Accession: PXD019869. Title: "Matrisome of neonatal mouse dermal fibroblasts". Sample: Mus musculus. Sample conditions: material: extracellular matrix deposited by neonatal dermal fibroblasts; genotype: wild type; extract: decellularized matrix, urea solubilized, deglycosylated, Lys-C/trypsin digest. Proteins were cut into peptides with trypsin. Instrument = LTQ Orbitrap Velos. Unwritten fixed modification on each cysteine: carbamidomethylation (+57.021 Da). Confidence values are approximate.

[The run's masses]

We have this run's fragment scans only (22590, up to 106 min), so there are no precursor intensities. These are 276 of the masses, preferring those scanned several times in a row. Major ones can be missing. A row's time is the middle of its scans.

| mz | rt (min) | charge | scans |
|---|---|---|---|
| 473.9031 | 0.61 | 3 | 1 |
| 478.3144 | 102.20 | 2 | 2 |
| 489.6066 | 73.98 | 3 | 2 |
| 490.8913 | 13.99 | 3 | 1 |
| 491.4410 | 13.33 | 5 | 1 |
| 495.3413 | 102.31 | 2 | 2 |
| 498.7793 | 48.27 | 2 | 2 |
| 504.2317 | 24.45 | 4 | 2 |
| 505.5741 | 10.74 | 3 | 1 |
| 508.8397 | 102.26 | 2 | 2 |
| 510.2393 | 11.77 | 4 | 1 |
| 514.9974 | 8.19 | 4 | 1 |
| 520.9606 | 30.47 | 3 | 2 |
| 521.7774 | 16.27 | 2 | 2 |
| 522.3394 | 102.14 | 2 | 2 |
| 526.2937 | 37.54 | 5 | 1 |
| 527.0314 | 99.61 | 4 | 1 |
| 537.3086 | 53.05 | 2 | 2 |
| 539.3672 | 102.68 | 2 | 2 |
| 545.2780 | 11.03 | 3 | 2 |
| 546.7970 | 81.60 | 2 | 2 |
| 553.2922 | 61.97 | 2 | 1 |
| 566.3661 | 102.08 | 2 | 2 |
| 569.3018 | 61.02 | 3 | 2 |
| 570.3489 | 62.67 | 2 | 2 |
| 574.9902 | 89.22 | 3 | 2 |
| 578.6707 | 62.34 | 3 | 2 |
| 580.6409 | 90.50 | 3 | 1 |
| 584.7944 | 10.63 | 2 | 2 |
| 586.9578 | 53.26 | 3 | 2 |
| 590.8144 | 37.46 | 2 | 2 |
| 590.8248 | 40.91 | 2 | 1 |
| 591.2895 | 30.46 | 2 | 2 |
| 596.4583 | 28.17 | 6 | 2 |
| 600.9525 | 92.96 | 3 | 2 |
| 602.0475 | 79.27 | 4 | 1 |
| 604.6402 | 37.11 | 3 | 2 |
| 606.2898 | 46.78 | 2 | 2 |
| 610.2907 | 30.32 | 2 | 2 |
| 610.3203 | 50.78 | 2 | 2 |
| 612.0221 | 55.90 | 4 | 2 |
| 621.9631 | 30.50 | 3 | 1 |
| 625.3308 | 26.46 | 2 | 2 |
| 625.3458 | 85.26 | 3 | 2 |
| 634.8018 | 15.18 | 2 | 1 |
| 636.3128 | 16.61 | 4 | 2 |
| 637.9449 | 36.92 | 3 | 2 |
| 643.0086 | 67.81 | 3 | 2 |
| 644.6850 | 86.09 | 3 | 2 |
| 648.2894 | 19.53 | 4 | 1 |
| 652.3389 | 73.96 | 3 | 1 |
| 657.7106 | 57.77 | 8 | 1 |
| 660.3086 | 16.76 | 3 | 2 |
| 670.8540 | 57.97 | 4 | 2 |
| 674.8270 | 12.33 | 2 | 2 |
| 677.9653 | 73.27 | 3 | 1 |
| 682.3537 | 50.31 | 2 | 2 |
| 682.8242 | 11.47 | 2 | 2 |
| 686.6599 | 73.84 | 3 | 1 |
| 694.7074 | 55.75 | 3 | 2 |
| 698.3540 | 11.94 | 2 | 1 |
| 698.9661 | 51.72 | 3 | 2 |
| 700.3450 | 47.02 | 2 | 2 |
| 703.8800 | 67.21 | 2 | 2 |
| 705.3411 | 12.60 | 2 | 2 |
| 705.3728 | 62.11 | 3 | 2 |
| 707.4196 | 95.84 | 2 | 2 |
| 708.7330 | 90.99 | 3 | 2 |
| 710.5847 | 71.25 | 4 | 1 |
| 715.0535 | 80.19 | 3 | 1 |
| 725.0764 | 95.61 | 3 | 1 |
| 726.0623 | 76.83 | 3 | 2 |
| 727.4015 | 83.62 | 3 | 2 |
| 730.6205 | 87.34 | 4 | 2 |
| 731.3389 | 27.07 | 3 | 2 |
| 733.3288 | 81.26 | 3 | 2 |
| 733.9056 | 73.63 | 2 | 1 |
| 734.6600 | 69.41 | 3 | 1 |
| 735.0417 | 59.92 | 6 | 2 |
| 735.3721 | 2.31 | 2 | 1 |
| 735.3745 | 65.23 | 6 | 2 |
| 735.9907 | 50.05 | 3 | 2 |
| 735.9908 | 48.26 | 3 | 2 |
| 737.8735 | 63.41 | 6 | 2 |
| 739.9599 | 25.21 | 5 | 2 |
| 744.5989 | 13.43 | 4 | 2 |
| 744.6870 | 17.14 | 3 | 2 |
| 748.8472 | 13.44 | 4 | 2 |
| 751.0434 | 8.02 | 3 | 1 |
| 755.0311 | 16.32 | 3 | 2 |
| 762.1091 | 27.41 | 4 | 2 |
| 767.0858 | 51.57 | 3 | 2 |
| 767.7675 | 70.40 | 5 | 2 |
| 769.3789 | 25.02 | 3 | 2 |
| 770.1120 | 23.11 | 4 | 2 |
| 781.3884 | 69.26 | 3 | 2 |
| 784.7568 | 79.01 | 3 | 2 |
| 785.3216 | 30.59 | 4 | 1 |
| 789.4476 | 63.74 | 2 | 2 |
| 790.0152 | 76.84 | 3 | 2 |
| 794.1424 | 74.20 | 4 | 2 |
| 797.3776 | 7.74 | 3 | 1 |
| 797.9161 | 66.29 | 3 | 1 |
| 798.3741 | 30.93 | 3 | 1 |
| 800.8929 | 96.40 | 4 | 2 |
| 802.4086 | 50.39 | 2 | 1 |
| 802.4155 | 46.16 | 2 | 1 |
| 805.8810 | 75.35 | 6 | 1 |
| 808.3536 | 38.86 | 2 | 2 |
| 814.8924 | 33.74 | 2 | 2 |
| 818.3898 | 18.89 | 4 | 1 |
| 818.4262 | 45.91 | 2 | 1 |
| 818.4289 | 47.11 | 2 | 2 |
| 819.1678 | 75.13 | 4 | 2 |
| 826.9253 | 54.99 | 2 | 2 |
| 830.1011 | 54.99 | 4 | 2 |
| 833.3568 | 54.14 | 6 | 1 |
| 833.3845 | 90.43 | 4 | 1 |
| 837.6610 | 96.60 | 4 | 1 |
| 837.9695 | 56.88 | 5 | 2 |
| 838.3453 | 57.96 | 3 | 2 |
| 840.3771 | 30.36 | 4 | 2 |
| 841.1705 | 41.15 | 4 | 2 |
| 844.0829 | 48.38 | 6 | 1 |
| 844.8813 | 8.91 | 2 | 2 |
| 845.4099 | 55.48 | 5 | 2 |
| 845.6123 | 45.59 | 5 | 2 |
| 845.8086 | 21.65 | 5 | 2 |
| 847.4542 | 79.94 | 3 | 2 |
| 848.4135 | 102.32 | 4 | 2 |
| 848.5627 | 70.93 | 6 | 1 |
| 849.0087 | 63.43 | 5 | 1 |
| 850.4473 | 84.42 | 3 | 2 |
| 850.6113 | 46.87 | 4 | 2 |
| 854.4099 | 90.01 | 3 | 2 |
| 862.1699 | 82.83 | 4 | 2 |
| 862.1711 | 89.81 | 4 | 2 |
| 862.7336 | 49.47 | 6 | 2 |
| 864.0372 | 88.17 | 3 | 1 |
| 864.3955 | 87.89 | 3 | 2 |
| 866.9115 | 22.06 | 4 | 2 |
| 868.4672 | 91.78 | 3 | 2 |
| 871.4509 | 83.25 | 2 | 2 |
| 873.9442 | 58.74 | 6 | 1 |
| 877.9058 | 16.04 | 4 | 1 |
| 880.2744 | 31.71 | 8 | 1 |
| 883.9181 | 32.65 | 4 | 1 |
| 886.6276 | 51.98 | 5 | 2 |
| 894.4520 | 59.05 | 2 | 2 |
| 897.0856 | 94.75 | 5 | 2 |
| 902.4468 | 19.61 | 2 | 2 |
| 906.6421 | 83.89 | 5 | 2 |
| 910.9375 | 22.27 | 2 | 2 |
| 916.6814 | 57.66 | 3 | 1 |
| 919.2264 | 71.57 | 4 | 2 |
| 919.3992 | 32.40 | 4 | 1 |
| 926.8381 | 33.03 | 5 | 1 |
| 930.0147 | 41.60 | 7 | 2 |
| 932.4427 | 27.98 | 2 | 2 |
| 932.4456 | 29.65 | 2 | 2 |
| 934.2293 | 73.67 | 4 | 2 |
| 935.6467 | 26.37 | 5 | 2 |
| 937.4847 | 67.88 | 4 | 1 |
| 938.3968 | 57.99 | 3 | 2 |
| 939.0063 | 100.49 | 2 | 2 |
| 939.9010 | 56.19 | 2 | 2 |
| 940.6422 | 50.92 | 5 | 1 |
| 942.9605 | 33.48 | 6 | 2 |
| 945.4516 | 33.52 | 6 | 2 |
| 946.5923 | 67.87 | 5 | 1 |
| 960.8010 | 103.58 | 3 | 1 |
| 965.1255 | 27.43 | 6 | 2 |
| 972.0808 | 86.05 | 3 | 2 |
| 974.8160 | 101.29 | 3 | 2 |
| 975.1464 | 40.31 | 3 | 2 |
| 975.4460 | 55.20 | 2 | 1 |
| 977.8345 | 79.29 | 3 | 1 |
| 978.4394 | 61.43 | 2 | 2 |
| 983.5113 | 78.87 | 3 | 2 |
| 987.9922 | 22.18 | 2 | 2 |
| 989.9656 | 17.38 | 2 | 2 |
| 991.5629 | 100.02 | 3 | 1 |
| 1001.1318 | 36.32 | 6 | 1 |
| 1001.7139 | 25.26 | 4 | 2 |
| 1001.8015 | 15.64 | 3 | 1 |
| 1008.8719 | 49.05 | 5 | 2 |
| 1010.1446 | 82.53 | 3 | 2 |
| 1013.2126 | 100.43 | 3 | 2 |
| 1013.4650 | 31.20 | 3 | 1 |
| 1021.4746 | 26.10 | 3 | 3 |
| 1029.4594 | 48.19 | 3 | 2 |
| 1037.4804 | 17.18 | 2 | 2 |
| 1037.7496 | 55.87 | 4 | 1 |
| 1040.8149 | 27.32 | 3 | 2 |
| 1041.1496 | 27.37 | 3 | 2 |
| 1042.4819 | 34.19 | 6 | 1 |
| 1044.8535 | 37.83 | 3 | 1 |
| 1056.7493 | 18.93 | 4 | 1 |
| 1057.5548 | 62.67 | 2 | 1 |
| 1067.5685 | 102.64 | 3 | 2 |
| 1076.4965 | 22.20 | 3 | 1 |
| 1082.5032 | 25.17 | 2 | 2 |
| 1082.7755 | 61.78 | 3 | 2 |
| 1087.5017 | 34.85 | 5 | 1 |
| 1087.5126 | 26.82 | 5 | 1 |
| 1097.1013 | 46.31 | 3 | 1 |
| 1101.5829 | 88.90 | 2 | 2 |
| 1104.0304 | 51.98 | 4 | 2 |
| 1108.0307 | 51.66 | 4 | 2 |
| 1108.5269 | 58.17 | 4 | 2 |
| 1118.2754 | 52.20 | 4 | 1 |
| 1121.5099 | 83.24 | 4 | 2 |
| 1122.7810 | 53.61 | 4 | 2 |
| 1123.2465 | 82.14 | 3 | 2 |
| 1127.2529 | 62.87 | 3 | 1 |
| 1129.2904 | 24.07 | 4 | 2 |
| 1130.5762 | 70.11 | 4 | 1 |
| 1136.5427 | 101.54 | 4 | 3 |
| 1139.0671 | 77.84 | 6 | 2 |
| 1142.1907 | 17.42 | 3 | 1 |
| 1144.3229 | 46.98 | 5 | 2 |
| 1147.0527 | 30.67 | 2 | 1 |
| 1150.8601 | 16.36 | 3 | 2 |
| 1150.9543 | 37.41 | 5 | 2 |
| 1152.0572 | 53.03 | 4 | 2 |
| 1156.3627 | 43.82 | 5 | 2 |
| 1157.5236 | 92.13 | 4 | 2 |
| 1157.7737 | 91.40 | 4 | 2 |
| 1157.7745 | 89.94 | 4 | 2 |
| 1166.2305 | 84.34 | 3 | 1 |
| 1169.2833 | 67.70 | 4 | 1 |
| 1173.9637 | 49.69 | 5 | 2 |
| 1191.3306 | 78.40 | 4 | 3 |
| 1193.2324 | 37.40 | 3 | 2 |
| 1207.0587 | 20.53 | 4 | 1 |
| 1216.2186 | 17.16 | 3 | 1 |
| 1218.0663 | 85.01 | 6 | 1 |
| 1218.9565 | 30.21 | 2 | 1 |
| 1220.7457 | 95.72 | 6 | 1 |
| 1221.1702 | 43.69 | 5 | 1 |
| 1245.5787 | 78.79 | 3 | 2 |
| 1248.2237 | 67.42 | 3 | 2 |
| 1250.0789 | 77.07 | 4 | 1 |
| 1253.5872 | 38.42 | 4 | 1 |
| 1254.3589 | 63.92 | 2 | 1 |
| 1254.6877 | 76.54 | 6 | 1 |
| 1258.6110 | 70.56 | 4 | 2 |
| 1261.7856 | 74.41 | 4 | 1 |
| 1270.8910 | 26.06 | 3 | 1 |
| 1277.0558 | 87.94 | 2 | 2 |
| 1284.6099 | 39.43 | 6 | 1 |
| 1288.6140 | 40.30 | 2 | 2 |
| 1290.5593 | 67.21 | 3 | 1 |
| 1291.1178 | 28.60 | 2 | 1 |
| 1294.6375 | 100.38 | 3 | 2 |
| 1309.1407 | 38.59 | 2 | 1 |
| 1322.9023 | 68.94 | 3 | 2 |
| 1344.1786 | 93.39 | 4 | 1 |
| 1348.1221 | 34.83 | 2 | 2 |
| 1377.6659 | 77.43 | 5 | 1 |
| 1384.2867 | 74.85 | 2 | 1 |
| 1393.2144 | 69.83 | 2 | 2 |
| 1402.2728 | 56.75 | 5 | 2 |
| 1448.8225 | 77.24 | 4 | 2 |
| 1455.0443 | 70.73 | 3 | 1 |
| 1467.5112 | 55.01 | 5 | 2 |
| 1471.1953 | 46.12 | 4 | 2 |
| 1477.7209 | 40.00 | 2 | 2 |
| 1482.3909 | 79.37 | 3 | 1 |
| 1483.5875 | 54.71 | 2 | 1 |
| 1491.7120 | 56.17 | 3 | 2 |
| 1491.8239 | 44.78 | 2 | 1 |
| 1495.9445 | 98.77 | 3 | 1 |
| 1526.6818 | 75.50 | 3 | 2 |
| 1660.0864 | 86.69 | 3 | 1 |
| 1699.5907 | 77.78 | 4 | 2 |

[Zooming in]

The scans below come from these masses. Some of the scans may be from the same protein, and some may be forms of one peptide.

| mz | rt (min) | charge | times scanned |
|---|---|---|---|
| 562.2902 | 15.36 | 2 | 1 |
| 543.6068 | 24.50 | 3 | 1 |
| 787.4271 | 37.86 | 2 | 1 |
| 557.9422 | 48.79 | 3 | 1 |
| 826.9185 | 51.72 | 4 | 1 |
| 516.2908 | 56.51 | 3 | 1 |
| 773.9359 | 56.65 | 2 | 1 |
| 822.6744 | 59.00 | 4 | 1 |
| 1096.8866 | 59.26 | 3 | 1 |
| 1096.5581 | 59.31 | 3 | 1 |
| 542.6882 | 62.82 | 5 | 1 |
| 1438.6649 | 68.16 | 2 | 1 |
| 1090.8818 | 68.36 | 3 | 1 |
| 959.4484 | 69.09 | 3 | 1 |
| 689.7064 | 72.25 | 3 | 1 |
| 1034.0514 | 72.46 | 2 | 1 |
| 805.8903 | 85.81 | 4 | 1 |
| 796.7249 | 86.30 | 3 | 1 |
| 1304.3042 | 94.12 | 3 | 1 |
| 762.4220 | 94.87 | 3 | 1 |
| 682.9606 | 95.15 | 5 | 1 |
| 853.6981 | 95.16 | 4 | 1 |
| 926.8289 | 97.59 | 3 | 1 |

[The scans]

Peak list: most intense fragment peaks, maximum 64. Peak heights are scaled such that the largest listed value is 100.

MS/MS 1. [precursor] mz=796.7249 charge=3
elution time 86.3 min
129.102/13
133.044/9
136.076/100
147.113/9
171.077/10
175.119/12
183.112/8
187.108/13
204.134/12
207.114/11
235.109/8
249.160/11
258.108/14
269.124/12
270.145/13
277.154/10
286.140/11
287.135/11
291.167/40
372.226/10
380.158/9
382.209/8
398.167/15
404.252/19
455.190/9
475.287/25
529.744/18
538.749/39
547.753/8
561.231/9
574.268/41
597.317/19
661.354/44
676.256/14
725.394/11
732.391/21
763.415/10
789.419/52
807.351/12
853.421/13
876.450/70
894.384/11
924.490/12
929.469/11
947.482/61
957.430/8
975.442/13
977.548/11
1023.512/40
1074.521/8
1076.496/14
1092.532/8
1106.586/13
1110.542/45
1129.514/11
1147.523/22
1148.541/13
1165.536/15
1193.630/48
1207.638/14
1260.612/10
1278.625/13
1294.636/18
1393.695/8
Sequence: EGTQYDLSVTALYASGAGEALSGK (99%)
Peak labels: 129.102 = y1-H2O, 136.076 = imm Y, 147.113 = y1, 187.108 = y2-NH3, 204.134 = y2, 207.114 = internal-YA-CO, 235.109 = internal-YA, 249.160 = internal-LY-CO, 258.108 = internal-AGE, 269.124 = internal-GTQ-H2O, 277.154 = internal-LY, 287.135 = internal-GTQ, 291.167 = y3, 398.167 = b4-H2O, 404.252 = y4, 475.287 = y5, 561.231 = b5-H2O, 661.354 = y7, 676.256 = b6-H2O, 732.391 = y8, 789.419 = y9, 807.351 = b7, 876.450 = y10, 894.384 = b8, 929.469 = y11-H2O, 947.482 = y11, 975.442 = b9-H2O, 1076.496 = b10-H2O, 1092.532 = y12-H2O, 1110.542 = y12, 1147.523 = b11-H2O, 1165.536 = b11, 1260.612 = b12-H2O, 1278.625 = b12

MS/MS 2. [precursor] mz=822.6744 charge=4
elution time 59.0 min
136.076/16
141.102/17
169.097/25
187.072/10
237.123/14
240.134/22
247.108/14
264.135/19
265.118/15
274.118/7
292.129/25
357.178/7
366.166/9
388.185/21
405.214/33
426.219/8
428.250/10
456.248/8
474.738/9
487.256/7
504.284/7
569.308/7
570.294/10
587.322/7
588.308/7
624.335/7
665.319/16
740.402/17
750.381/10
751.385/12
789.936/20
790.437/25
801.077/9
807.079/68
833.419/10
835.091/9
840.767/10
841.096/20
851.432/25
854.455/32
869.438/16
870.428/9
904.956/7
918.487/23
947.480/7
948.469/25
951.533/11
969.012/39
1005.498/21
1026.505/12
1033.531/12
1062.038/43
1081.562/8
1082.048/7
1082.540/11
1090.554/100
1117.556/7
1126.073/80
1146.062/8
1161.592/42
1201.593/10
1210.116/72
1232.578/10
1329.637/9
Sequence: QYLVTYTPAAGGETQEVTVRGDTTTTMLRK (99%)
Peak labels: 136.076 = imm Y, 141.102 = internal-PA-CO, 169.097 = internal-PA, 187.072 = internal-GE, 237.123 = internal-TY-CO, 240.134 = internal-PAA, 247.108 = internal-TY-H2O, 264.135 = a2, 265.118 = internal-TY, 274.118 = b2-H2O, 292.129 = b2, 357.178 = internal-QEV, 366.166 = internal-TYT, 388.185 = b3-NH3, 405.214 = b3, 487.256 = b4-NH3, 504.284 = b4, 587.322 = b5-H2O, 588.308 = b5-NH3, 740.402 = y13 2+, 750.381 = b6-H2O, 789.936 = y14 2+, 790.437 = y14 2+ M+1, 807.079 = y23 3+, 840.767 = y24 3+, 841.096 = y24 3+ M+1, 851.432 = b7-H2O, 854.455 = y15 2+, 869.438 = b7, 918.487 = y16 2+, 951.533 = y8, 969.012 = y17 2+, 1033.531 = y18 2+, 1062.038 = y19 2+, 1082.048 = y20-NH3 2+, 1082.540 = y20-NH3 2+ M+1, 1090.554 = y20 2+, 1117.556 = y21-NH3 2+, 1126.073 = y21 2+, 1161.592 = y22 2+, 1201.593 = y23-NH3 2+, 1210.116 = y23 2+

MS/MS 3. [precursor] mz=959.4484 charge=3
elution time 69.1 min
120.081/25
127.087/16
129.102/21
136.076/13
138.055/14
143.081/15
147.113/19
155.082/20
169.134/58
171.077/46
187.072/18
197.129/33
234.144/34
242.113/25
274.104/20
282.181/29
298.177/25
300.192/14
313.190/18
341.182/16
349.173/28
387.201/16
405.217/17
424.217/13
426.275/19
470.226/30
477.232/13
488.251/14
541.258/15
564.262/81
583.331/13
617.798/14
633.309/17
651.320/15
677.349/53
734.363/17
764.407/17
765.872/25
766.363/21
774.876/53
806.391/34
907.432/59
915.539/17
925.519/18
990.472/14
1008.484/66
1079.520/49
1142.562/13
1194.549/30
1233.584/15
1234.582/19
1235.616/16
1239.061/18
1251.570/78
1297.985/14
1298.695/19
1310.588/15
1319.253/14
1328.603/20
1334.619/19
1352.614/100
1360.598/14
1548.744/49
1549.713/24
Sequence: ISVFATYSSGEGEPVTGDATTELSQDSK (99%)
Peak labels: 120.081 = imm F, 129.102 = y1-H2O, 136.076 = imm Y, 147.113 = y1, 169.134 = internal-PV-CO, 187.072 = internal-GE, 197.129 = internal-PV, 234.144 = y2, 274.104 = internal-SGE, 282.181 = b3-H2O, 298.177 = internal-PVT, 300.192 = b3, 349.173 = y3, 405.217 = internal-SVFA, 470.226 = internal-PVTGD, 477.232 = y4, 541.258 = internal-PVTGDA, 564.262 = y5, 677.349 = y6, 764.407 = b7-H2O, 765.872 = y15-H2O 2+, 766.363 = y15-NH3 2+, 774.876 = y15 2+, 806.391 = y7, 907.432 = y8, 990.472 = y9-H2O, 1008.484 = y9, 1079.520 = y10, 1194.549 = y11, 1251.570 = y12, 1310.588 = b13-H2O, 1328.603 = b13, 1334.619 = y13-H2O, 1352.614 = y13, 1548.744 = y15

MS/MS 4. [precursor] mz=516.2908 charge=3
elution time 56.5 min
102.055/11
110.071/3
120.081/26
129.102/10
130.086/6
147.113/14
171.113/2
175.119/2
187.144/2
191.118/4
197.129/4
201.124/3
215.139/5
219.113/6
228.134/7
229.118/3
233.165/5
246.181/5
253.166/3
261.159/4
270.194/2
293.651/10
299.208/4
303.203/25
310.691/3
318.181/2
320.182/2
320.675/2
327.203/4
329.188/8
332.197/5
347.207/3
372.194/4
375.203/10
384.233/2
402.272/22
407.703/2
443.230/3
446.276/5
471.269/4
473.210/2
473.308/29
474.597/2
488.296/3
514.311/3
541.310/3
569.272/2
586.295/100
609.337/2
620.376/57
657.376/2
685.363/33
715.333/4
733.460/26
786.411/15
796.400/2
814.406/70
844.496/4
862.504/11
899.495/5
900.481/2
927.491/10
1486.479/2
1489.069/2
Sequence: LRNSDVEIFAVGVK (99%)
Peak labels: 102.055 = imm E, 120.081 = imm F, 129.102 = y1-H2O, 130.086 = y1-NH3, 147.113 = y1, 171.113 = internal-AV, 191.118 = internal-FA-CO, 201.124 = internal-VE-CO, 219.113 = internal-FA, 228.134 = internal-AVG, 229.118 = internal-VE, 233.165 = internal-IF-CO, 246.181 = y2, 253.166 = b2-NH3, 261.159 = internal-IF, 270.194 = b2, 293.651 = b5 2+, 303.203 = y3, 310.691 = y6 2+, 318.181 = internal-FAV, 327.203 = internal-AVGV, 332.197 = internal-IFA, 375.203 = internal-FAVG, 384.233 = b3, 402.272 = y4, 407.703 = b7 2+, 471.269 = b4, 473.210 = internal-RNSD, 473.308 = y5, 569.272 = b5-NH3, 586.295 = b5, 620.376 = y6, 685.363 = b6, 733.460 = y7, 786.411 = a7, 796.400 = b7-H2O, 814.406 = b7, 844.496 = y8-H2O, 862.504 = y8, 899.495 = a8, 927.491 = b8

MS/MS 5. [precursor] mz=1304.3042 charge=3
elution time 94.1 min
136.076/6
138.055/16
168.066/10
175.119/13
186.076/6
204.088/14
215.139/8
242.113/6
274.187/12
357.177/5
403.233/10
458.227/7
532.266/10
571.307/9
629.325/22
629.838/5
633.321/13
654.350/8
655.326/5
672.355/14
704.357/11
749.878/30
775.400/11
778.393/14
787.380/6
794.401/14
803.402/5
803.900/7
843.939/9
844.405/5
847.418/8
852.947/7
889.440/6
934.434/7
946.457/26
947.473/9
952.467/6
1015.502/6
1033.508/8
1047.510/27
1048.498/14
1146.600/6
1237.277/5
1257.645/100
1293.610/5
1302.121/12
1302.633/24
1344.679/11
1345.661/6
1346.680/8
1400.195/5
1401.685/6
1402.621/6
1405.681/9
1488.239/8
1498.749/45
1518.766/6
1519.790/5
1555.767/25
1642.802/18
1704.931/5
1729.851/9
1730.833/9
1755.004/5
Sequence: TLENLTPDTKYEISVIAEYSSGPGSPLTGNAATEEVR as its M+1 isotope (99%)
Peak labels: 136.076 = imm Y, 175.119 = y1, 215.139 = b2, 242.113 = internal-SGP, 274.187 = y2, 357.177 = internal-LEN, 403.233 = y3, 458.227 = b4, 532.266 = y4, 571.307 = b5, 629.325 = y12 2+, 633.321 = y5, 654.350 = b6-H2O, 655.326 = b6-NH3, 672.355 = b6, 704.357 = y6, 749.878 = y15 2+, 775.400 = y7, 778.393 = y16 2+, 794.401 = b14-H2O 2+, 803.402 = b14 2+, 803.900 = b14 2+ M+1, 843.939 = b15-H2O 2+, 852.947 = b15 2+, 889.440 = y8, 946.457 = y9, 1047.510 = y10, 1257.645 = y12, 1344.679 = y13, 1401.685 = y14, 1405.681 = b12, 1498.749 = y15, 1518.766 = b13, 1555.767 = y16, 1642.802 = y17, 1729.851 = y18

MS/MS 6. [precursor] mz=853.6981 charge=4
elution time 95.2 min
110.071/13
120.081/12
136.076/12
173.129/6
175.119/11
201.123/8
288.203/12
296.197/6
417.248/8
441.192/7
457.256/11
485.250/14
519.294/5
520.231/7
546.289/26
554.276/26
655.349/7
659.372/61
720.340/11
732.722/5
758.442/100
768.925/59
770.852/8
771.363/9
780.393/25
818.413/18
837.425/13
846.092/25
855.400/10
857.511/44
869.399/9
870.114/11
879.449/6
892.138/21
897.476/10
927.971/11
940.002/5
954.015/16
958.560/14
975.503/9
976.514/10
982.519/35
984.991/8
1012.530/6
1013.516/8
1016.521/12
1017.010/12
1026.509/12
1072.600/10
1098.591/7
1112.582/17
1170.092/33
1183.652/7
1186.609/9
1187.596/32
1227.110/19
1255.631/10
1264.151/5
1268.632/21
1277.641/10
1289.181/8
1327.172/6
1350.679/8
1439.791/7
Sequence: VTFHPTGDDRRLGELVLGPYDNTVVLEELR as its M+1 isotope (99%)
Peak labels: 110.071 = imm H, 120.081 = imm F, 136.076 = imm Y, 173.129 = a2, 175.119 = y1, 201.123 = b2, 288.203 = y2, 417.248 = y3, 457.256 = a4, 485.250 = b4, 546.289 = y4, 655.349 = b18 3+, 659.372 = y5, 758.442 = y6, 780.393 = b21 3+, 818.413 = b22 3+, 855.400 = b8, 857.511 = y7, 897.476 = b16 2+, 954.015 = b17 2+, 958.560 = y8, 982.519 = b18 2+, 1072.600 = y9, 1112.582 = b20 2+, 1170.092 = b21 2+, 1227.110 = b22 2+, 1268.632 = b23-H2O 2+, 1277.641 = b23 2+, 1327.172 = b24 2+, 1350.679 = y11

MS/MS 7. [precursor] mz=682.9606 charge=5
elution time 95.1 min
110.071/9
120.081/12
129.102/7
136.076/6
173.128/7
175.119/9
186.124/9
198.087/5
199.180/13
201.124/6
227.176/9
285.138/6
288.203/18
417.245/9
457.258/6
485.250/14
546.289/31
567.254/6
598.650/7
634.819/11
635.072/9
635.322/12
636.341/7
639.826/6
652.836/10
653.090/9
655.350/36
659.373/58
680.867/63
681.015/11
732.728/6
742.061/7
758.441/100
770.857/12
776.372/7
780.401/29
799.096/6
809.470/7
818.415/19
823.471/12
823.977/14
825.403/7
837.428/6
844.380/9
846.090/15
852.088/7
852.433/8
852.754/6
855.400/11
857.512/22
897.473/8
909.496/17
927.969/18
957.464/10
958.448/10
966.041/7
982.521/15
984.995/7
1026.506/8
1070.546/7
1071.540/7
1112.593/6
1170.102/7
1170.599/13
Sequence: VTFHPTGDDRRLGELVLGPYDNTVVLEELR (99%)
Peak labels: 110.071 = imm H, 120.081 = imm F, 136.076 = imm Y, 173.128 = a2, 175.119 = y1, 201.124 = b2, 285.138 = internal-FH, 288.203 = y2, 417.245 = y3, 457.258 = a4, 485.250 = b4, 546.289 = y4, 598.650 = b16 3+, 636.341 = b17 3+, 655.350 = b18 3+, 659.373 = y5, 742.061 = b20 3+, 758.441 = y6, 780.401 = b21 3+, 818.415 = b22 3+, 852.088 = b23 3+, 855.400 = b8, 857.512 = y7, 897.473 = b16 2+, 982.521 = b18 2+, 1112.593 = b20 2+, 1170.102 = b21 2+, 1170.599 = y10-NH3

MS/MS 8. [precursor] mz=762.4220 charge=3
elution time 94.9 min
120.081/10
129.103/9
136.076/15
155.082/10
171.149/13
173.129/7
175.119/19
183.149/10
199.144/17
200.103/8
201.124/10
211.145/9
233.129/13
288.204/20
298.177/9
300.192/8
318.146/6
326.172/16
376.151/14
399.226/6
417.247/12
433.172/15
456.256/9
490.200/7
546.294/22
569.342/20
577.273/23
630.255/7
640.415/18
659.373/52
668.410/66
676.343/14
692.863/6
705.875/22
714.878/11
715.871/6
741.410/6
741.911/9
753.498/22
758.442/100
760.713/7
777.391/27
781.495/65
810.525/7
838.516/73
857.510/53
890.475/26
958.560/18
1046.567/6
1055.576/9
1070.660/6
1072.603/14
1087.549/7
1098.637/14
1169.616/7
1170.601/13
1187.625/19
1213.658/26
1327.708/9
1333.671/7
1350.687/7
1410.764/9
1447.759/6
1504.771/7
Relative to scan 7, this peptide measures about 1125.52 Da lighter. Recurring here: scan 7's y1, y2, y3, y4, y5, y6 and y7.
Sequence: RLGELVLGPYDNTVVLEELR (99%)
Peak labels: 136.076 = imm Y, 155.082 = internal-GP, 171.149 = internal-VV-CO, 173.129 = internal-TV-CO, 175.119 = y1, 199.144 = internal-VV, 201.124 = internal-TV, 288.204 = y2, 300.192 = internal-TVV, 318.146 = internal-GPY, 376.151 = internal-PYD, 399.226 = internal-GELV, 417.247 = y3, 433.172 = internal-GPYD, 456.256 = b4, 546.294 = y4, 569.342 = b5, 640.415 = a6, 659.373 = y5, 668.410 = b6, 705.875 = b13-H2O 2+, 714.878 = b13 2+, 741.410 = y6-NH3, 753.498 = a7, 758.442 = y6, 781.495 = b7, 810.525 = a8, 838.516 = b8, 857.510 = y7, 958.560 = y8, 1055.576 = y9-NH3, 1072.603 = y9, 1098.637 = b10, 1169.616 = y10-H2O, 1170.601 = y10-NH3, 1187.625 = y10, 1213.658 = b11, 1327.708 = b12, 1333.671 = y11-NH3, 1350.687 = y11, 1504.771 = y13

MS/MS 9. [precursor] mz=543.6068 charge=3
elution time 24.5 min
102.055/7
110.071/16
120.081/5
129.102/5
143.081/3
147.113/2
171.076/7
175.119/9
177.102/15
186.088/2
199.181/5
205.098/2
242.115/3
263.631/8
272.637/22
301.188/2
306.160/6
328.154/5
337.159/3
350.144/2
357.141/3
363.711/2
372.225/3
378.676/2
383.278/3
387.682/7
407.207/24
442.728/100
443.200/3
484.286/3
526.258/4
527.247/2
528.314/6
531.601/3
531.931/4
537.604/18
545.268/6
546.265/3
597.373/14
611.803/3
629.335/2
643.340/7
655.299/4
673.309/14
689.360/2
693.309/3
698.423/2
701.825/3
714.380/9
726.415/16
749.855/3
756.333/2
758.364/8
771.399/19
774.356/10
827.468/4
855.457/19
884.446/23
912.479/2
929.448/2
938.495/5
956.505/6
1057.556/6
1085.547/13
Sequence: ILRVDEETEHTMR (99%)
Peak labels: 102.055 = imm E, 110.071 = imm H, 175.119 = y1, 199.181 = a2, 263.631 = y4-H2O 2+, 272.637 = y4 2+, 306.160 = y2, 328.154 = y5-H2O 2+, 337.159 = y5 2+, 363.711 = b6 2+, 378.676 = y6-H2O 2+, 383.278 = b3, 387.682 = y6 2+, 407.207 = y3, 443.200 = y7-H2O 2+, 484.286 = internal-LRVD, 526.258 = y4-H2O, 537.604 = parent-H2O 3+, 597.373 = b5, 611.803 = b10 2+, 655.299 = y5-H2O, 673.309 = y5, 693.309 = y11-NH3 2+, 698.423 = a6, 701.825 = y11 2+, 726.415 = b6, 749.855 = y12-NH3 2+, 758.364 = y12 2+, 774.356 = y6, 827.468 = a7, 855.457 = b7, 938.495 = b8-H2O, 956.505 = b8, 1057.556 = a9, 1085.547 = b9

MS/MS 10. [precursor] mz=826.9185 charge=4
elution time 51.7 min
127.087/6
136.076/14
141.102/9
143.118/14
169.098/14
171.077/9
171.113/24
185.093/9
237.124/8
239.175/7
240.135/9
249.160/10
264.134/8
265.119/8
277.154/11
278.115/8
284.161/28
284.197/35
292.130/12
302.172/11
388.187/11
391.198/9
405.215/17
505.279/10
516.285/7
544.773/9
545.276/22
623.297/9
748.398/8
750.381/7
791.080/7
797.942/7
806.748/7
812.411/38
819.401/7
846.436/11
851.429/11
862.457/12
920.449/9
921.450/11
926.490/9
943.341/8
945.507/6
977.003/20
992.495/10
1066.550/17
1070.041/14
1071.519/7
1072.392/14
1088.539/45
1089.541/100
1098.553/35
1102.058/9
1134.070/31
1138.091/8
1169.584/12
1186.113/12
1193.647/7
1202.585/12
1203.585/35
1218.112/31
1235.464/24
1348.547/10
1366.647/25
Sequence: QYLVTYTPAAGGETQEVTVRGDTTTTM[Oxidation]LRK as its M+1 isotope (90%)
Peak labels: 136.076 = imm Y, 141.102 = internal-PA-CO, 169.098 = internal-PA, 237.124 = internal-TY-CO, 240.135 = internal-PAA, 249.160 = internal-YL-CO, 264.134 = a2, 265.119 = internal-TY, 277.154 = internal-YL, 292.130 = b2, 388.187 = b3-NH3, 405.215 = b3, 748.398 = y13 2+, 750.381 = b6-H2O, 797.942 = y14 2+, 812.411 = y23 3+, 851.429 = b7-H2O, 862.457 = y15 2+, 926.490 = y16 2+, 977.003 = y17 2+, 1066.550 = y20-CH4SO 2+, 1070.041 = y19 2+, 1089.541 = y20-H2O 2+, 1098.553 = y20 2+, 1134.070 = y21 2+, 1169.584 = y22 2+, 1186.113 = y23-CH4SO 2+, 1218.112 = y23 2+

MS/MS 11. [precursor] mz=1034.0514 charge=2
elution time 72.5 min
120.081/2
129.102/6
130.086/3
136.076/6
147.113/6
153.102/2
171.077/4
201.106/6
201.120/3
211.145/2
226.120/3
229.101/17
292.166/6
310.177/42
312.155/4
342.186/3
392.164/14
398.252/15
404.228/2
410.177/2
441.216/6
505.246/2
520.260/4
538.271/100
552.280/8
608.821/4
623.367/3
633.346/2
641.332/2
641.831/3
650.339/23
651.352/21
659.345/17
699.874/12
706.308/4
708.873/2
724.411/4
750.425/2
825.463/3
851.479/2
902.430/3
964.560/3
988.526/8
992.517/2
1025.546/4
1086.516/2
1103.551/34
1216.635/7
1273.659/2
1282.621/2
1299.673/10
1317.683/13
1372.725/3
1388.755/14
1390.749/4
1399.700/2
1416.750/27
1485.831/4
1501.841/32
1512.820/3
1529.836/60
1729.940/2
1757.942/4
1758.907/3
Sequence: RLQPQTTYDITVLPMYK (99%)
Peak labels: 129.102 = y1-H2O, 130.086 = y1-NH3, 136.076 = imm Y, 147.113 = y1, 201.106 = internal-PM-CO, 211.145 = internal-LP, 226.120 = internal-QP, 229.101 = internal-PM, 292.166 = y2-H2O, 310.177 = y2, 342.186 = internal-LPM, 392.164 = internal-PMY, 398.252 = b3, 441.216 = y3, 505.246 = internal-LPMY, 520.260 = y4-H2O, 538.271 = y4, 552.280 = b9 2+, 608.821 = b10 2+, 623.367 = b5, 650.339 = b11-H2O 2+, 651.352 = y5, 659.345 = b11 2+, 699.874 = b12-H2O 2+, 706.308 = internal-PQTTYD, 708.873 = b12 2+, 724.411 = b6, 750.425 = y6, 825.463 = b7, 851.479 = y7, 964.560 = y8, 988.526 = b8, 1025.546 = parent-NH3 2+, 1086.516 = b9-NH3, 1103.551 = b9, 1216.635 = b10, 1299.673 = b11-H2O, 1317.683 = b11, 1388.755 = a12, 1416.750 = b12, 1501.841 = a13, 1512.820 = b13-NH3, 1529.836 = b13, 1729.940 = a15, 1757.942 = b15

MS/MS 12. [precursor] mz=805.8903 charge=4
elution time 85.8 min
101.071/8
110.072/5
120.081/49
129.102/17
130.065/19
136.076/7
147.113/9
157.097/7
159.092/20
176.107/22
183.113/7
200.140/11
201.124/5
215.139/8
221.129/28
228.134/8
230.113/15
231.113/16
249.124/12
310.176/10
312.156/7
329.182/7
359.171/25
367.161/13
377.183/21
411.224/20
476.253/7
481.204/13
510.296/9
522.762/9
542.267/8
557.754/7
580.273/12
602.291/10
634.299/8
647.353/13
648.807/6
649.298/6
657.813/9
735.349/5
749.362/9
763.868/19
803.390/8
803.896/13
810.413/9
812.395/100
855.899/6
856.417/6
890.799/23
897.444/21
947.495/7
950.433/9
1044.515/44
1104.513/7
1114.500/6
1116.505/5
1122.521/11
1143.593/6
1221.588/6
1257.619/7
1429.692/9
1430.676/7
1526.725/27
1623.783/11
Sequence: FTQVTANSFKAEWSPPGDNVFSYHVTYK (99%)
Peak labels: 101.071 = imm Q, 110.072 = imm H, 120.081 = imm F, 129.102 = y1-H2O, 136.076 = imm Y, 147.113 = y1, 159.092 = imm W, 183.113 = internal-VT-H2O, 200.140 = internal-KA, 201.124 = internal-VT, 221.129 = a2, 228.134 = internal-QV, 230.113 = internal-TQ, 231.113 = b2-H2O, 249.124 = b2, 310.176 = y2, 329.182 = internal-TQV, 359.171 = b3-H2O, 367.161 = internal-PPGD, 377.183 = b3, 411.224 = y3, 476.253 = b4, 481.204 = internal-PPGDN, 510.296 = y4, 522.762 = y8 2+, 580.273 = internal-PPGDNV, 647.353 = y5, 763.868 = y13 2+, 803.390 = y14-H2O 2+, 803.896 = y14-H2O 2+ M+1, 810.413 = y6, 812.395 = y14 2+, 897.444 = y7, 1044.515 = y8, 1143.593 = y9, 1257.619 = y10, 1526.725 = y13, 1623.783 = y14

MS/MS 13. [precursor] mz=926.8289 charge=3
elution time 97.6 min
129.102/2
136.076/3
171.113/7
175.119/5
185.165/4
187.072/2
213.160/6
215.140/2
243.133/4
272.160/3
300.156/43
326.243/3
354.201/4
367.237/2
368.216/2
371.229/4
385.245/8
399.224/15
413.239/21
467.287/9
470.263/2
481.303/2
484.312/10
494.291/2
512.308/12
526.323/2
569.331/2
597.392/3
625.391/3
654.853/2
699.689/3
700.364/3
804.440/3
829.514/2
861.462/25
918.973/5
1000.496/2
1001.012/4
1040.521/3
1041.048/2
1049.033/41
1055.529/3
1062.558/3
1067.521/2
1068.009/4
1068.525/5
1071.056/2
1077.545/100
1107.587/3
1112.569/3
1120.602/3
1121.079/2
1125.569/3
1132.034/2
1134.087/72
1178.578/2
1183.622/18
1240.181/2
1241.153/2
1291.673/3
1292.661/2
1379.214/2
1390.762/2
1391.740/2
Sequence: LGELVLGPYDNTVVLEELRAGTTYR (99%)
Peak labels: 136.076 = imm Y, 171.113 = b2, 175.119 = y1, 185.165 = internal-LV-CO, 187.072 = internal-GE, 213.160 = internal-LV, 215.140 = internal-EL-CO, 243.133 = internal-EL, 272.160 = a3, 300.156 = b3, 326.243 = internal-LVL, 367.237 = internal-VLGP, 385.245 = a4, 399.224 = internal-GELV, 413.239 = b4, 484.312 = a5, 512.308 = b5, 625.391 = b6, 654.853 = y11 2+, 804.440 = y14 2+, 861.462 = y15 2+, 918.973 = y16 2+, 1040.521 = y18-NH3 2+, 1049.033 = y18 2+, 1077.545 = y19 2+, 1125.569 = y20-NH3 2+, 1134.087 = y20 2+, 1178.578 = y10-NH3, 1183.622 = y21 2+, 1291.673 = y11-NH3

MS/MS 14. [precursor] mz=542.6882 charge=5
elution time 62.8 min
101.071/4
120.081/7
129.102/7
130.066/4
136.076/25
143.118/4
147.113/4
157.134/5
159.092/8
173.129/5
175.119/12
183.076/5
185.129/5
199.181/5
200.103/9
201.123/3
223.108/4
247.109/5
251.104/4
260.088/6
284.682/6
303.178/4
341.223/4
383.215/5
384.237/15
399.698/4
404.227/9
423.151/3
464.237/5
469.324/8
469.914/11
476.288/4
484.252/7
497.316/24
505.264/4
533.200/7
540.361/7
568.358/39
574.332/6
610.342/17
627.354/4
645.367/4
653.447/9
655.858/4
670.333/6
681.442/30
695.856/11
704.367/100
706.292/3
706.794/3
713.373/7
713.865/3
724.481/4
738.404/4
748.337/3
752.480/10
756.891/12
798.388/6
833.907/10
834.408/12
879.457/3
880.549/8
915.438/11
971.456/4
Sequence: RVQIALAQYSGDPRTEWQLNAHR (99%)
Peak labels: 101.071 = imm Q, 120.081 = b2-NH3 2+, 136.076 = imm Y, 157.134 = internal-IA-CO, 159.092 = imm W, 175.119 = y1, 185.129 = internal-IA, 200.103 = internal-AQ, 223.108 = internal-YS-CO, 251.104 = internal-YS, 260.088 = internal-SGD, 284.682 = b5 2+, 341.223 = b6 2+, 383.215 = y3, 384.237 = b3, 423.151 = internal-YSGD, 469.324 = a4, 469.914 = y11 3+, 484.252 = internal-PRTE, 497.316 = b4, 540.361 = a5, 568.358 = b5, 610.342 = y5, 653.447 = a6, 670.333 = internal-PRTEW, 681.442 = b6, 695.856 = y11-NH3 2+, 704.367 = y11 2+, 724.481 = a7, 738.404 = y6, 752.480 = b7, 798.388 = internal-PRTEWQ, 833.907 = y14 2+, 834.408 = y14 2+ M+1, 915.438 = y15 2+

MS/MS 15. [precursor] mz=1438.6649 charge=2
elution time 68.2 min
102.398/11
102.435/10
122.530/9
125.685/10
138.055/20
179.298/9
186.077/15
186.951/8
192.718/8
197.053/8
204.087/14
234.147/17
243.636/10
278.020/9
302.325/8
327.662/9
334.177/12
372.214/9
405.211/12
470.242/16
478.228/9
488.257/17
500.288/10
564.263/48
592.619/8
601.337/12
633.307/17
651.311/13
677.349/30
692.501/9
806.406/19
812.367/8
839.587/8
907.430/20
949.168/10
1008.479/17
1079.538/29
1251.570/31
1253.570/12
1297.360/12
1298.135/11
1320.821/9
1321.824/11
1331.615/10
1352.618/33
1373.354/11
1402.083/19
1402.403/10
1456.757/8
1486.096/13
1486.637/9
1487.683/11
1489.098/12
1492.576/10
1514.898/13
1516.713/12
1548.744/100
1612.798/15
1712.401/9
Same neutral mass as scan 3, in a different charge state. Shared peaks include that scan's y5, y6, y8, y9, y10, y12, y13 and y15.
Sequence: ISVFATYSSGEGEPVTGDATTELSQDSK (90%)
Peak labels: 234.147 = y2, 334.177 = internal-SVF, 405.211 = internal-SVFA, 500.288 = b5-H2O, 564.263 = y5, 601.337 = b6-H2O, 677.349 = y6, 907.430 = y8, 1008.479 = y9, 1079.538 = y10, 1251.570 = y12, 1352.618 = y13, 1548.744 = y15

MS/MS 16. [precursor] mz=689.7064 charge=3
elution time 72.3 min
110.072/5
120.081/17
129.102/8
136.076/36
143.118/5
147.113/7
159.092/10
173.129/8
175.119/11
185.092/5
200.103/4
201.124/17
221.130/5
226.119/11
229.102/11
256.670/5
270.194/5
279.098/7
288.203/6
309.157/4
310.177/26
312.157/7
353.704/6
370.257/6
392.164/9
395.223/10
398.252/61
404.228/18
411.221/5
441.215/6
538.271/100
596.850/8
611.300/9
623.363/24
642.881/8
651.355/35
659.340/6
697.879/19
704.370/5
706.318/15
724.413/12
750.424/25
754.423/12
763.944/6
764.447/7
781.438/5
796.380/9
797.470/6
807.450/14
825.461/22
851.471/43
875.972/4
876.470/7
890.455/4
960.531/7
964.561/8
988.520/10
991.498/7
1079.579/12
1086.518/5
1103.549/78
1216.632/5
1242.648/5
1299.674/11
Same neutral mass as scan 11, at another charge and at about the same time. Shared peaks include that scan's y1, y2, y3, y4, y5, y6, y7 and y8.
Sequence: RLQPQTTYDITVLPMYK (99%)
Peak labels: 129.102 = y1-H2O, 136.076 = imm Y, 147.113 = y1, 173.129 = internal-TV-CO, 201.124 = internal-TV, 226.119 = internal-QP, 229.102 = internal-PM, 270.194 = b2, 279.098 = internal-YD, 310.177 = y2, 353.704 = b6-H2O 2+, 370.257 = a3, 392.164 = internal-PMY, 398.252 = b3, 404.228 = b7-H2O 2+, 441.215 = y3, 538.271 = y4, 623.363 = b5, 651.355 = y5, 659.340 = b11 2+, 724.413 = b6, 750.424 = y6, 807.450 = b7-H2O, 825.461 = b7, 851.471 = y7, 890.455 = y15-H2O 2+, 960.531 = a8, 964.561 = y8, 988.520 = b8, 1079.579 = y9, 1086.518 = b9-NH3, 1103.549 = b9, 1216.632 = b10, 1242.648 = y10, 1299.674 = b11-H2O

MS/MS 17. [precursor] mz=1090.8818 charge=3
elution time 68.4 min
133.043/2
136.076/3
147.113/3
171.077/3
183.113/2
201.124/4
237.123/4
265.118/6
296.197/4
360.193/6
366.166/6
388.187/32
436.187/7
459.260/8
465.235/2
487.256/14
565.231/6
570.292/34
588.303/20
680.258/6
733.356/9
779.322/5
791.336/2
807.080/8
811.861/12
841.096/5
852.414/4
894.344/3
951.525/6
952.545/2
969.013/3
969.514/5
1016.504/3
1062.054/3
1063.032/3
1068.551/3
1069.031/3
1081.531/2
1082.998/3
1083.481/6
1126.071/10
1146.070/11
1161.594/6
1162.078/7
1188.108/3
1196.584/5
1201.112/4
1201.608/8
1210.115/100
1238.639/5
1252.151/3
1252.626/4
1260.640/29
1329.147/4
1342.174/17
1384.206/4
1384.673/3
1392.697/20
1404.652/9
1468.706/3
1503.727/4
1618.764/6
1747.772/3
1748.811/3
Relative to scan 2, this peptide measures about 17.04 Da lighter. The peaks in common include that scan's y8, y17 2+, y21 2+, y22 2+ and y23 2+.
Sequence: [Gln->pyro-Glu]-QYLVTYTPAAGGETQEVTVRGDTTTTMLRK (90%)
Peak labels: 136.076 = imm Y, 147.113 = y1, 183.113 = internal-VT-H2O, 201.124 = internal-VT, 237.123 = internal-TY-CO, 265.118 = internal-TY, 360.193 = a3, 366.166 = internal-TYT, 388.187 = b3, 459.260 = a4, 465.235 = internal-VTYT, 487.256 = b4, 570.292 = b5-H2O, 588.303 = b5, 733.356 = b6-H2O, 852.414 = b7, 951.525 = y8, 969.013 = y17 2+, 969.514 = y17 2+ M+1, 1126.071 = y21 2+, 1161.594 = y22 2+, 1201.112 = y23-H2O 2+, 1201.608 = y23-NH3 2+, 1210.115 = y23 2+, 1260.640 = y24 2+, 1342.174 = y25 2+, 1392.697 = y26 2+

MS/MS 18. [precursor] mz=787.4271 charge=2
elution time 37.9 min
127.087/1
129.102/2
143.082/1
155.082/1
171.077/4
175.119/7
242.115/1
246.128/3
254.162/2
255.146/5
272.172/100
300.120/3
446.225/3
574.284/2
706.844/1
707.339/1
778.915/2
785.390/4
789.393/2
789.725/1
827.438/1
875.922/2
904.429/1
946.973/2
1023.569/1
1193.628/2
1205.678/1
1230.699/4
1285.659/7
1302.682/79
Sequence: RVQIALAQYSGDPR (60%)
Peak labels: 175.119 = y1, 254.162 = y2-H2O, 255.146 = y2-NH3, 272.172 = y2, 778.915 = parent-NH3 2+, 1285.659 = b12-NH3, 1302.682 = b12

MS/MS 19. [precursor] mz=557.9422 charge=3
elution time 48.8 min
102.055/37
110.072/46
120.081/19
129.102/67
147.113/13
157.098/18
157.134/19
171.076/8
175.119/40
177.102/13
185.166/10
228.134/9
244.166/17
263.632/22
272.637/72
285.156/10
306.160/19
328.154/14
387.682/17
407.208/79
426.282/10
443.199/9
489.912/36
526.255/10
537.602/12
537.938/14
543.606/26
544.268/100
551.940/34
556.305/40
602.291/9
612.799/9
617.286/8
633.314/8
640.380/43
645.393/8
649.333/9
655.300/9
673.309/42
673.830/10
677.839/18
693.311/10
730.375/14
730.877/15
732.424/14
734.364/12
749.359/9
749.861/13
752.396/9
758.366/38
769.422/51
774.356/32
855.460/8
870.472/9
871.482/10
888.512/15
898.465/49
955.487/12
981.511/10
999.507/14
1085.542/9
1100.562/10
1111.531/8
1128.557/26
Against scan 9, the neutral mass is about 43.01 Da heavier. Shared peaks include that scan's y1, y2, y3, y4 2+, y5, y6, y6 2+ and y12 2+. Shifted by that mass: scan 9's b3 to 426.282, b5 to 640.380, b6 to 769.422, b7 to 898.465, b8 to 999.507.
Sequence: [Carbamyl]-ILRVDEETEHTMR (80%)
Peak labels: 102.055 = imm E, 110.072 = imm H, 129.102 = a1, 157.098 = b1, 175.119 = y1, 263.632 = y4-H2O 2+, 272.637 = y4 2+, 306.160 = y2, 328.154 = y5-H2O 2+, 387.682 = y6 2+, 407.208 = y3, 426.282 = b3, 443.199 = y7-H2O 2+, 526.255 = y4-H2O, 544.268 = y4, 551.940 = parent-H2O 3+, 633.314 = b10 2+, 640.380 = b5, 655.300 = y5-H2O, 673.309 = y5, 693.311 = y11-NH3 2+, 749.359 = b12 2+, 749.861 = b12 2+ M+1, 752.396 = b6-NH3, 758.366 = y12 2+, 769.422 = b6, 774.356 = y6, 870.472 = a7, 898.465 = b7, 981.511 = b8-H2O, 999.507 = b8, 1100.562 = a9, 1111.531 = b9-NH3, 1128.557 = b9

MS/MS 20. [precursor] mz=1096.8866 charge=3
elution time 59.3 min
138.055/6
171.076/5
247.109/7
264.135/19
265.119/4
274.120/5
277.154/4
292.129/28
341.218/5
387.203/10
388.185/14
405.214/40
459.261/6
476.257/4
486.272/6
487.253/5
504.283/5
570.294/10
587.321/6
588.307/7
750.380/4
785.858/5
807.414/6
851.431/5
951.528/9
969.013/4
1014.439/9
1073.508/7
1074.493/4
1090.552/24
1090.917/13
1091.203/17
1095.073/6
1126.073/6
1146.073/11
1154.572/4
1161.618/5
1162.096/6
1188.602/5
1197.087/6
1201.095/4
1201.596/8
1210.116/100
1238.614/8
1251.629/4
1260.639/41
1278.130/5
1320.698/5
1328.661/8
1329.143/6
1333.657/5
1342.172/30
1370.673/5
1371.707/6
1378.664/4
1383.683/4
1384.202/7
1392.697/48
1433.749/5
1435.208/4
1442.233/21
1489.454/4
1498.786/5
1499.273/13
Sequence: QYLVTYTPAAGGETQEVTVRGDTTTTMLRK as its M+1 isotope (90%)
Peak labels: 247.109 = internal-TY-H2O, 264.135 = a2, 265.119 = internal-TY, 274.120 = b2-H2O, 277.154 = internal-YL, 292.129 = b2, 387.203 = b3-H2O, 388.185 = b3-NH3, 405.214 = b3, 486.272 = b4-H2O, 487.253 = b4-NH3, 504.283 = b4, 587.321 = b5-H2O, 588.307 = b5-NH3, 750.380 = b6-H2O, 851.431 = b7-H2O, 951.528 = y8, 969.013 = y17 2+, 1090.552 = y20 2+, 1126.073 = y21 2+, 1201.596 = y23-NH3 2+, 1210.116 = y23 2+, 1251.629 = y24-H2O 2+, 1260.639 = y24 2+, 1342.172 = y25 2+, 1383.683 = y26-H2O 2+, 1392.697 = y26 2+, 1442.233 = y27 2+, 1498.786 = y28 2+

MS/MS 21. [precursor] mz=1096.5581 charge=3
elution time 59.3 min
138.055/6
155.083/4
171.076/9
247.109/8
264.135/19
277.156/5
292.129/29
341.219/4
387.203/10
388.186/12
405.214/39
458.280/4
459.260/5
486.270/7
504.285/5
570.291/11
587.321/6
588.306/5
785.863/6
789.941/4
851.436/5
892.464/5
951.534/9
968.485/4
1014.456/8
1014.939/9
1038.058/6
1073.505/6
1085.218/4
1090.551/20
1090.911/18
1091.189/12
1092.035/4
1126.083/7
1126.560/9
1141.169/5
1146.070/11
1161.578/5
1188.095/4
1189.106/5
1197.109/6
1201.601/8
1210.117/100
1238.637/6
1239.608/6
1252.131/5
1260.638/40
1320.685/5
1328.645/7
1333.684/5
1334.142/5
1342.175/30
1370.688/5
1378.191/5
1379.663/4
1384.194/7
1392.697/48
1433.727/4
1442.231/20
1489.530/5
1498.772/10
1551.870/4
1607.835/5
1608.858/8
Same neutral mass as scan 2, in a different charge state and at about the same time. Shared peaks include scan 2's b3, b4, y8, y14 2+, y20 2+, y21 2+, y22 2+ and y23 2+.
Sequence: QYLVTYTPAAGGETQEVTVRGDTTTTMLRK (90%)
Peak labels: 264.135 = a2, 277.156 = internal-YL, 292.129 = b2, 387.203 = b3-H2O, 388.186 = b3-NH3, 405.214 = b3, 486.270 = b4-H2O, 504.285 = b4, 587.321 = b5-H2O, 588.306 = b5-NH3, 789.941 = y14 2+, 851.436 = b7-H2O, 951.534 = y8, 1090.551 = y20 2+, 1126.083 = y21 2+, 1161.578 = y22 2+, 1201.601 = y23-NH3 2+, 1210.117 = y23 2+, 1252.131 = y24-NH3 2+, 1260.638 = y24 2+, 1342.175 = y25 2+, 1384.194 = y26-NH3 2+, 1392.697 = y26 2+, 1433.727 = y27-NH3 2+, 1442.231 = y27 2+, 1498.772 = y28 2+

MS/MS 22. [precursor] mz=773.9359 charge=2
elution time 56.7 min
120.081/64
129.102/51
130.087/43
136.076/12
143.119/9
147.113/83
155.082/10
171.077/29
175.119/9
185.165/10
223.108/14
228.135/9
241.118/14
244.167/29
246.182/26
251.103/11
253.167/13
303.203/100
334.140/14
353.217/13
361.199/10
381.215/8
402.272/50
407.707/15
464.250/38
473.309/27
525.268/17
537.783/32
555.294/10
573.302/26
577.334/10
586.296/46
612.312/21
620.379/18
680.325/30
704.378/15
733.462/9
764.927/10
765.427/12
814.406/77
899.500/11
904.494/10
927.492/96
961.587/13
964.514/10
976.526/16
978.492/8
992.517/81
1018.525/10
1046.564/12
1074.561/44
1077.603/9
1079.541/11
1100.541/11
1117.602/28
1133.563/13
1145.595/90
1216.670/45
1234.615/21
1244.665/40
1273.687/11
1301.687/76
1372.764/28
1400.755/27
Same neutral mass as scan 4, in a different charge state and at about the same time. Recurring here: that scan's b8, y1, y2, y3, y4, y5, y6 and y7.
Sequence: LRNSDVEIFAVGVK (99%)
Peak labels: 120.081 = imm F, 129.102 = y1-H2O, 130.087 = y1-NH3, 147.113 = y1, 228.135 = internal-AVG, 246.182 = y2, 253.167 = b2-NH3, 303.203 = y3, 402.272 = y4, 407.707 = b7 2+, 464.250 = b8 2+, 473.309 = y5, 537.783 = b9 2+, 573.302 = b10 2+, 586.296 = b5, 620.379 = y6, 733.462 = y7, 764.927 = parent-H2O 2+, 765.427 = parent-NH3 2+, 814.406 = b7, 899.500 = a8, 927.492 = b8, 1046.564 = a9, 1074.561 = b9, 1117.602 = a10, 1145.595 = b10, 1216.670 = a11, 1244.665 = b11, 1273.687 = a12, 1301.687 = b12, 1372.764 = a13, 1400.755 = b13

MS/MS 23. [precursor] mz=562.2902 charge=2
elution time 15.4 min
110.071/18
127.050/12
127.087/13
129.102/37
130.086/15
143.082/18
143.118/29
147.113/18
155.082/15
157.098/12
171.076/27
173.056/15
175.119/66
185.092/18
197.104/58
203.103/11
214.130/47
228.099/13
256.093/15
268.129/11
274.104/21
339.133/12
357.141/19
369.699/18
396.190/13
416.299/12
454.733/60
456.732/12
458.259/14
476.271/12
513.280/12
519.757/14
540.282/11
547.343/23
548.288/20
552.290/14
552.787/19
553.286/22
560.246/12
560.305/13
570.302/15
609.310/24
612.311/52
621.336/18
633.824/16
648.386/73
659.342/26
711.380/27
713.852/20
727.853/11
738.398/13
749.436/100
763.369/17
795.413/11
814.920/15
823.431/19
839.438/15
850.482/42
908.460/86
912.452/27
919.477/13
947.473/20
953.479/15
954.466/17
Sequence: GDTTTTMLRK (99%)
Peak labels: 129.102 = y1-H2O, 130.086 = y1-NH3, 147.113 = y1, 173.056 = b2, 256.093 = b3-H2O, 274.104 = b3, 357.141 = b4-H2O, 416.299 = y3, 476.271 = y8 2+, 547.343 = y4, 553.286 = parent-H2O 2+, 648.386 = y5, 749.436 = y6, 850.482 = y7

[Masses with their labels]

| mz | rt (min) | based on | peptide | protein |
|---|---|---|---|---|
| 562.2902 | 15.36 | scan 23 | GDTTTTMLRK | Col12a1 |
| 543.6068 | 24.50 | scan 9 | ILRVDEETEHTMR | Col12a1 |
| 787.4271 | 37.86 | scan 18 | RVQIALAQYSGDPR (uncertain) | Col12a1, if the peptide is right |
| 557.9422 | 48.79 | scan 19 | [Carbamyl]-ILRVDEETEHTMR (uncertain) | Col12a1, if the peptide is right |
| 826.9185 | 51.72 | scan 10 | QYLVTYTPAAGGETQEVTVRGDTTTTM[Oxidation]LRK as its M+1 isotope | Col12a1 |
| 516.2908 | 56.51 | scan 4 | LRNSDVEIFAVGVK | Col12a1 |
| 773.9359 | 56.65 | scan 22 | LRNSDVEIFAVGVK | Col12a1 |
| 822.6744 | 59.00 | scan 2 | QYLVTYTPAAGGETQEVTVRGDTTTTMLRK | Col12a1 |
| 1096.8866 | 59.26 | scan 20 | QYLVTYTPAAGGETQEVTVRGDTTTTMLRK as its M+1 isotope | Col12a1 |
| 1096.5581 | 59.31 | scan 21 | QYLVTYTPAAGGETQEVTVRGDTTTTMLRK | Col12a1 |
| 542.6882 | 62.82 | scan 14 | RVQIALAQYSGDPRTEWQLNAHR | Col12a1 |
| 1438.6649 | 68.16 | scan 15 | ISVFATYSSGEGEPVTGDATTELSQDSK | Col12a1 |
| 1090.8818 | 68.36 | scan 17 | [Gln->pyro-Glu]-QYLVTYTPAAGGETQEVTVRGDTTTTMLRK | Col12a1 |
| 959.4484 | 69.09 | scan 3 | ISVFATYSSGEGEPVTGDATTELSQDSK | Col12a1 |
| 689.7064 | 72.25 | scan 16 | RLQPQTTYDITVLPMYK | Col12a1 |
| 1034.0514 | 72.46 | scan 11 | RLQPQTTYDITVLPMYK | Col12a1 |
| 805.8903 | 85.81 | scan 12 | FTQVTANSFKAEWSPPGDNVFSYHVTYK | Col12a1 |
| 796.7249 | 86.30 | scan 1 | EGTQYDLSVTALYASGAGEALSGK | Col12a1 |
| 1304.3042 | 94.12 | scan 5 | TLENLTPDTKYEISVIAEYSSGPGSPLTGNAATEEVR as its M+1 isotope | Col12a1 |
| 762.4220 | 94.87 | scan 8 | RLGELVLGPYDNTVVLEELR | Col12a1 |
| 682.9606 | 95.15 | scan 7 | VTFHPTGDDRRLGELVLGPYDNTVVLEELR | Col12a1 |
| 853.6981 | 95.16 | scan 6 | VTFHPTGDDRRLGELVLGPYDNTVVLEELR as its M+1 isotope | Col12a1 |
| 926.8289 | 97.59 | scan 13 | LGELVLGPYDNTVVLEELRAGTTYR | Col12a1 |

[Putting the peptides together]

- Scans 1, 2, 3, 4, 5, 6, 7, 8, 9, 10, 11, 12, 13, 14, 15, 16, 17, 20, 21, 22 and 23: 13 peptides of Collagen alpha-1(XII) chain (Col12a1, Q60847). These scans cover residues 564-577, 640-667, 778-814, 843-872, 875-898, 973-1013, 1054-1070, 1119-1154 and 1235-1257 of its 3120 residues. Scans 18 and 19 may belong here too.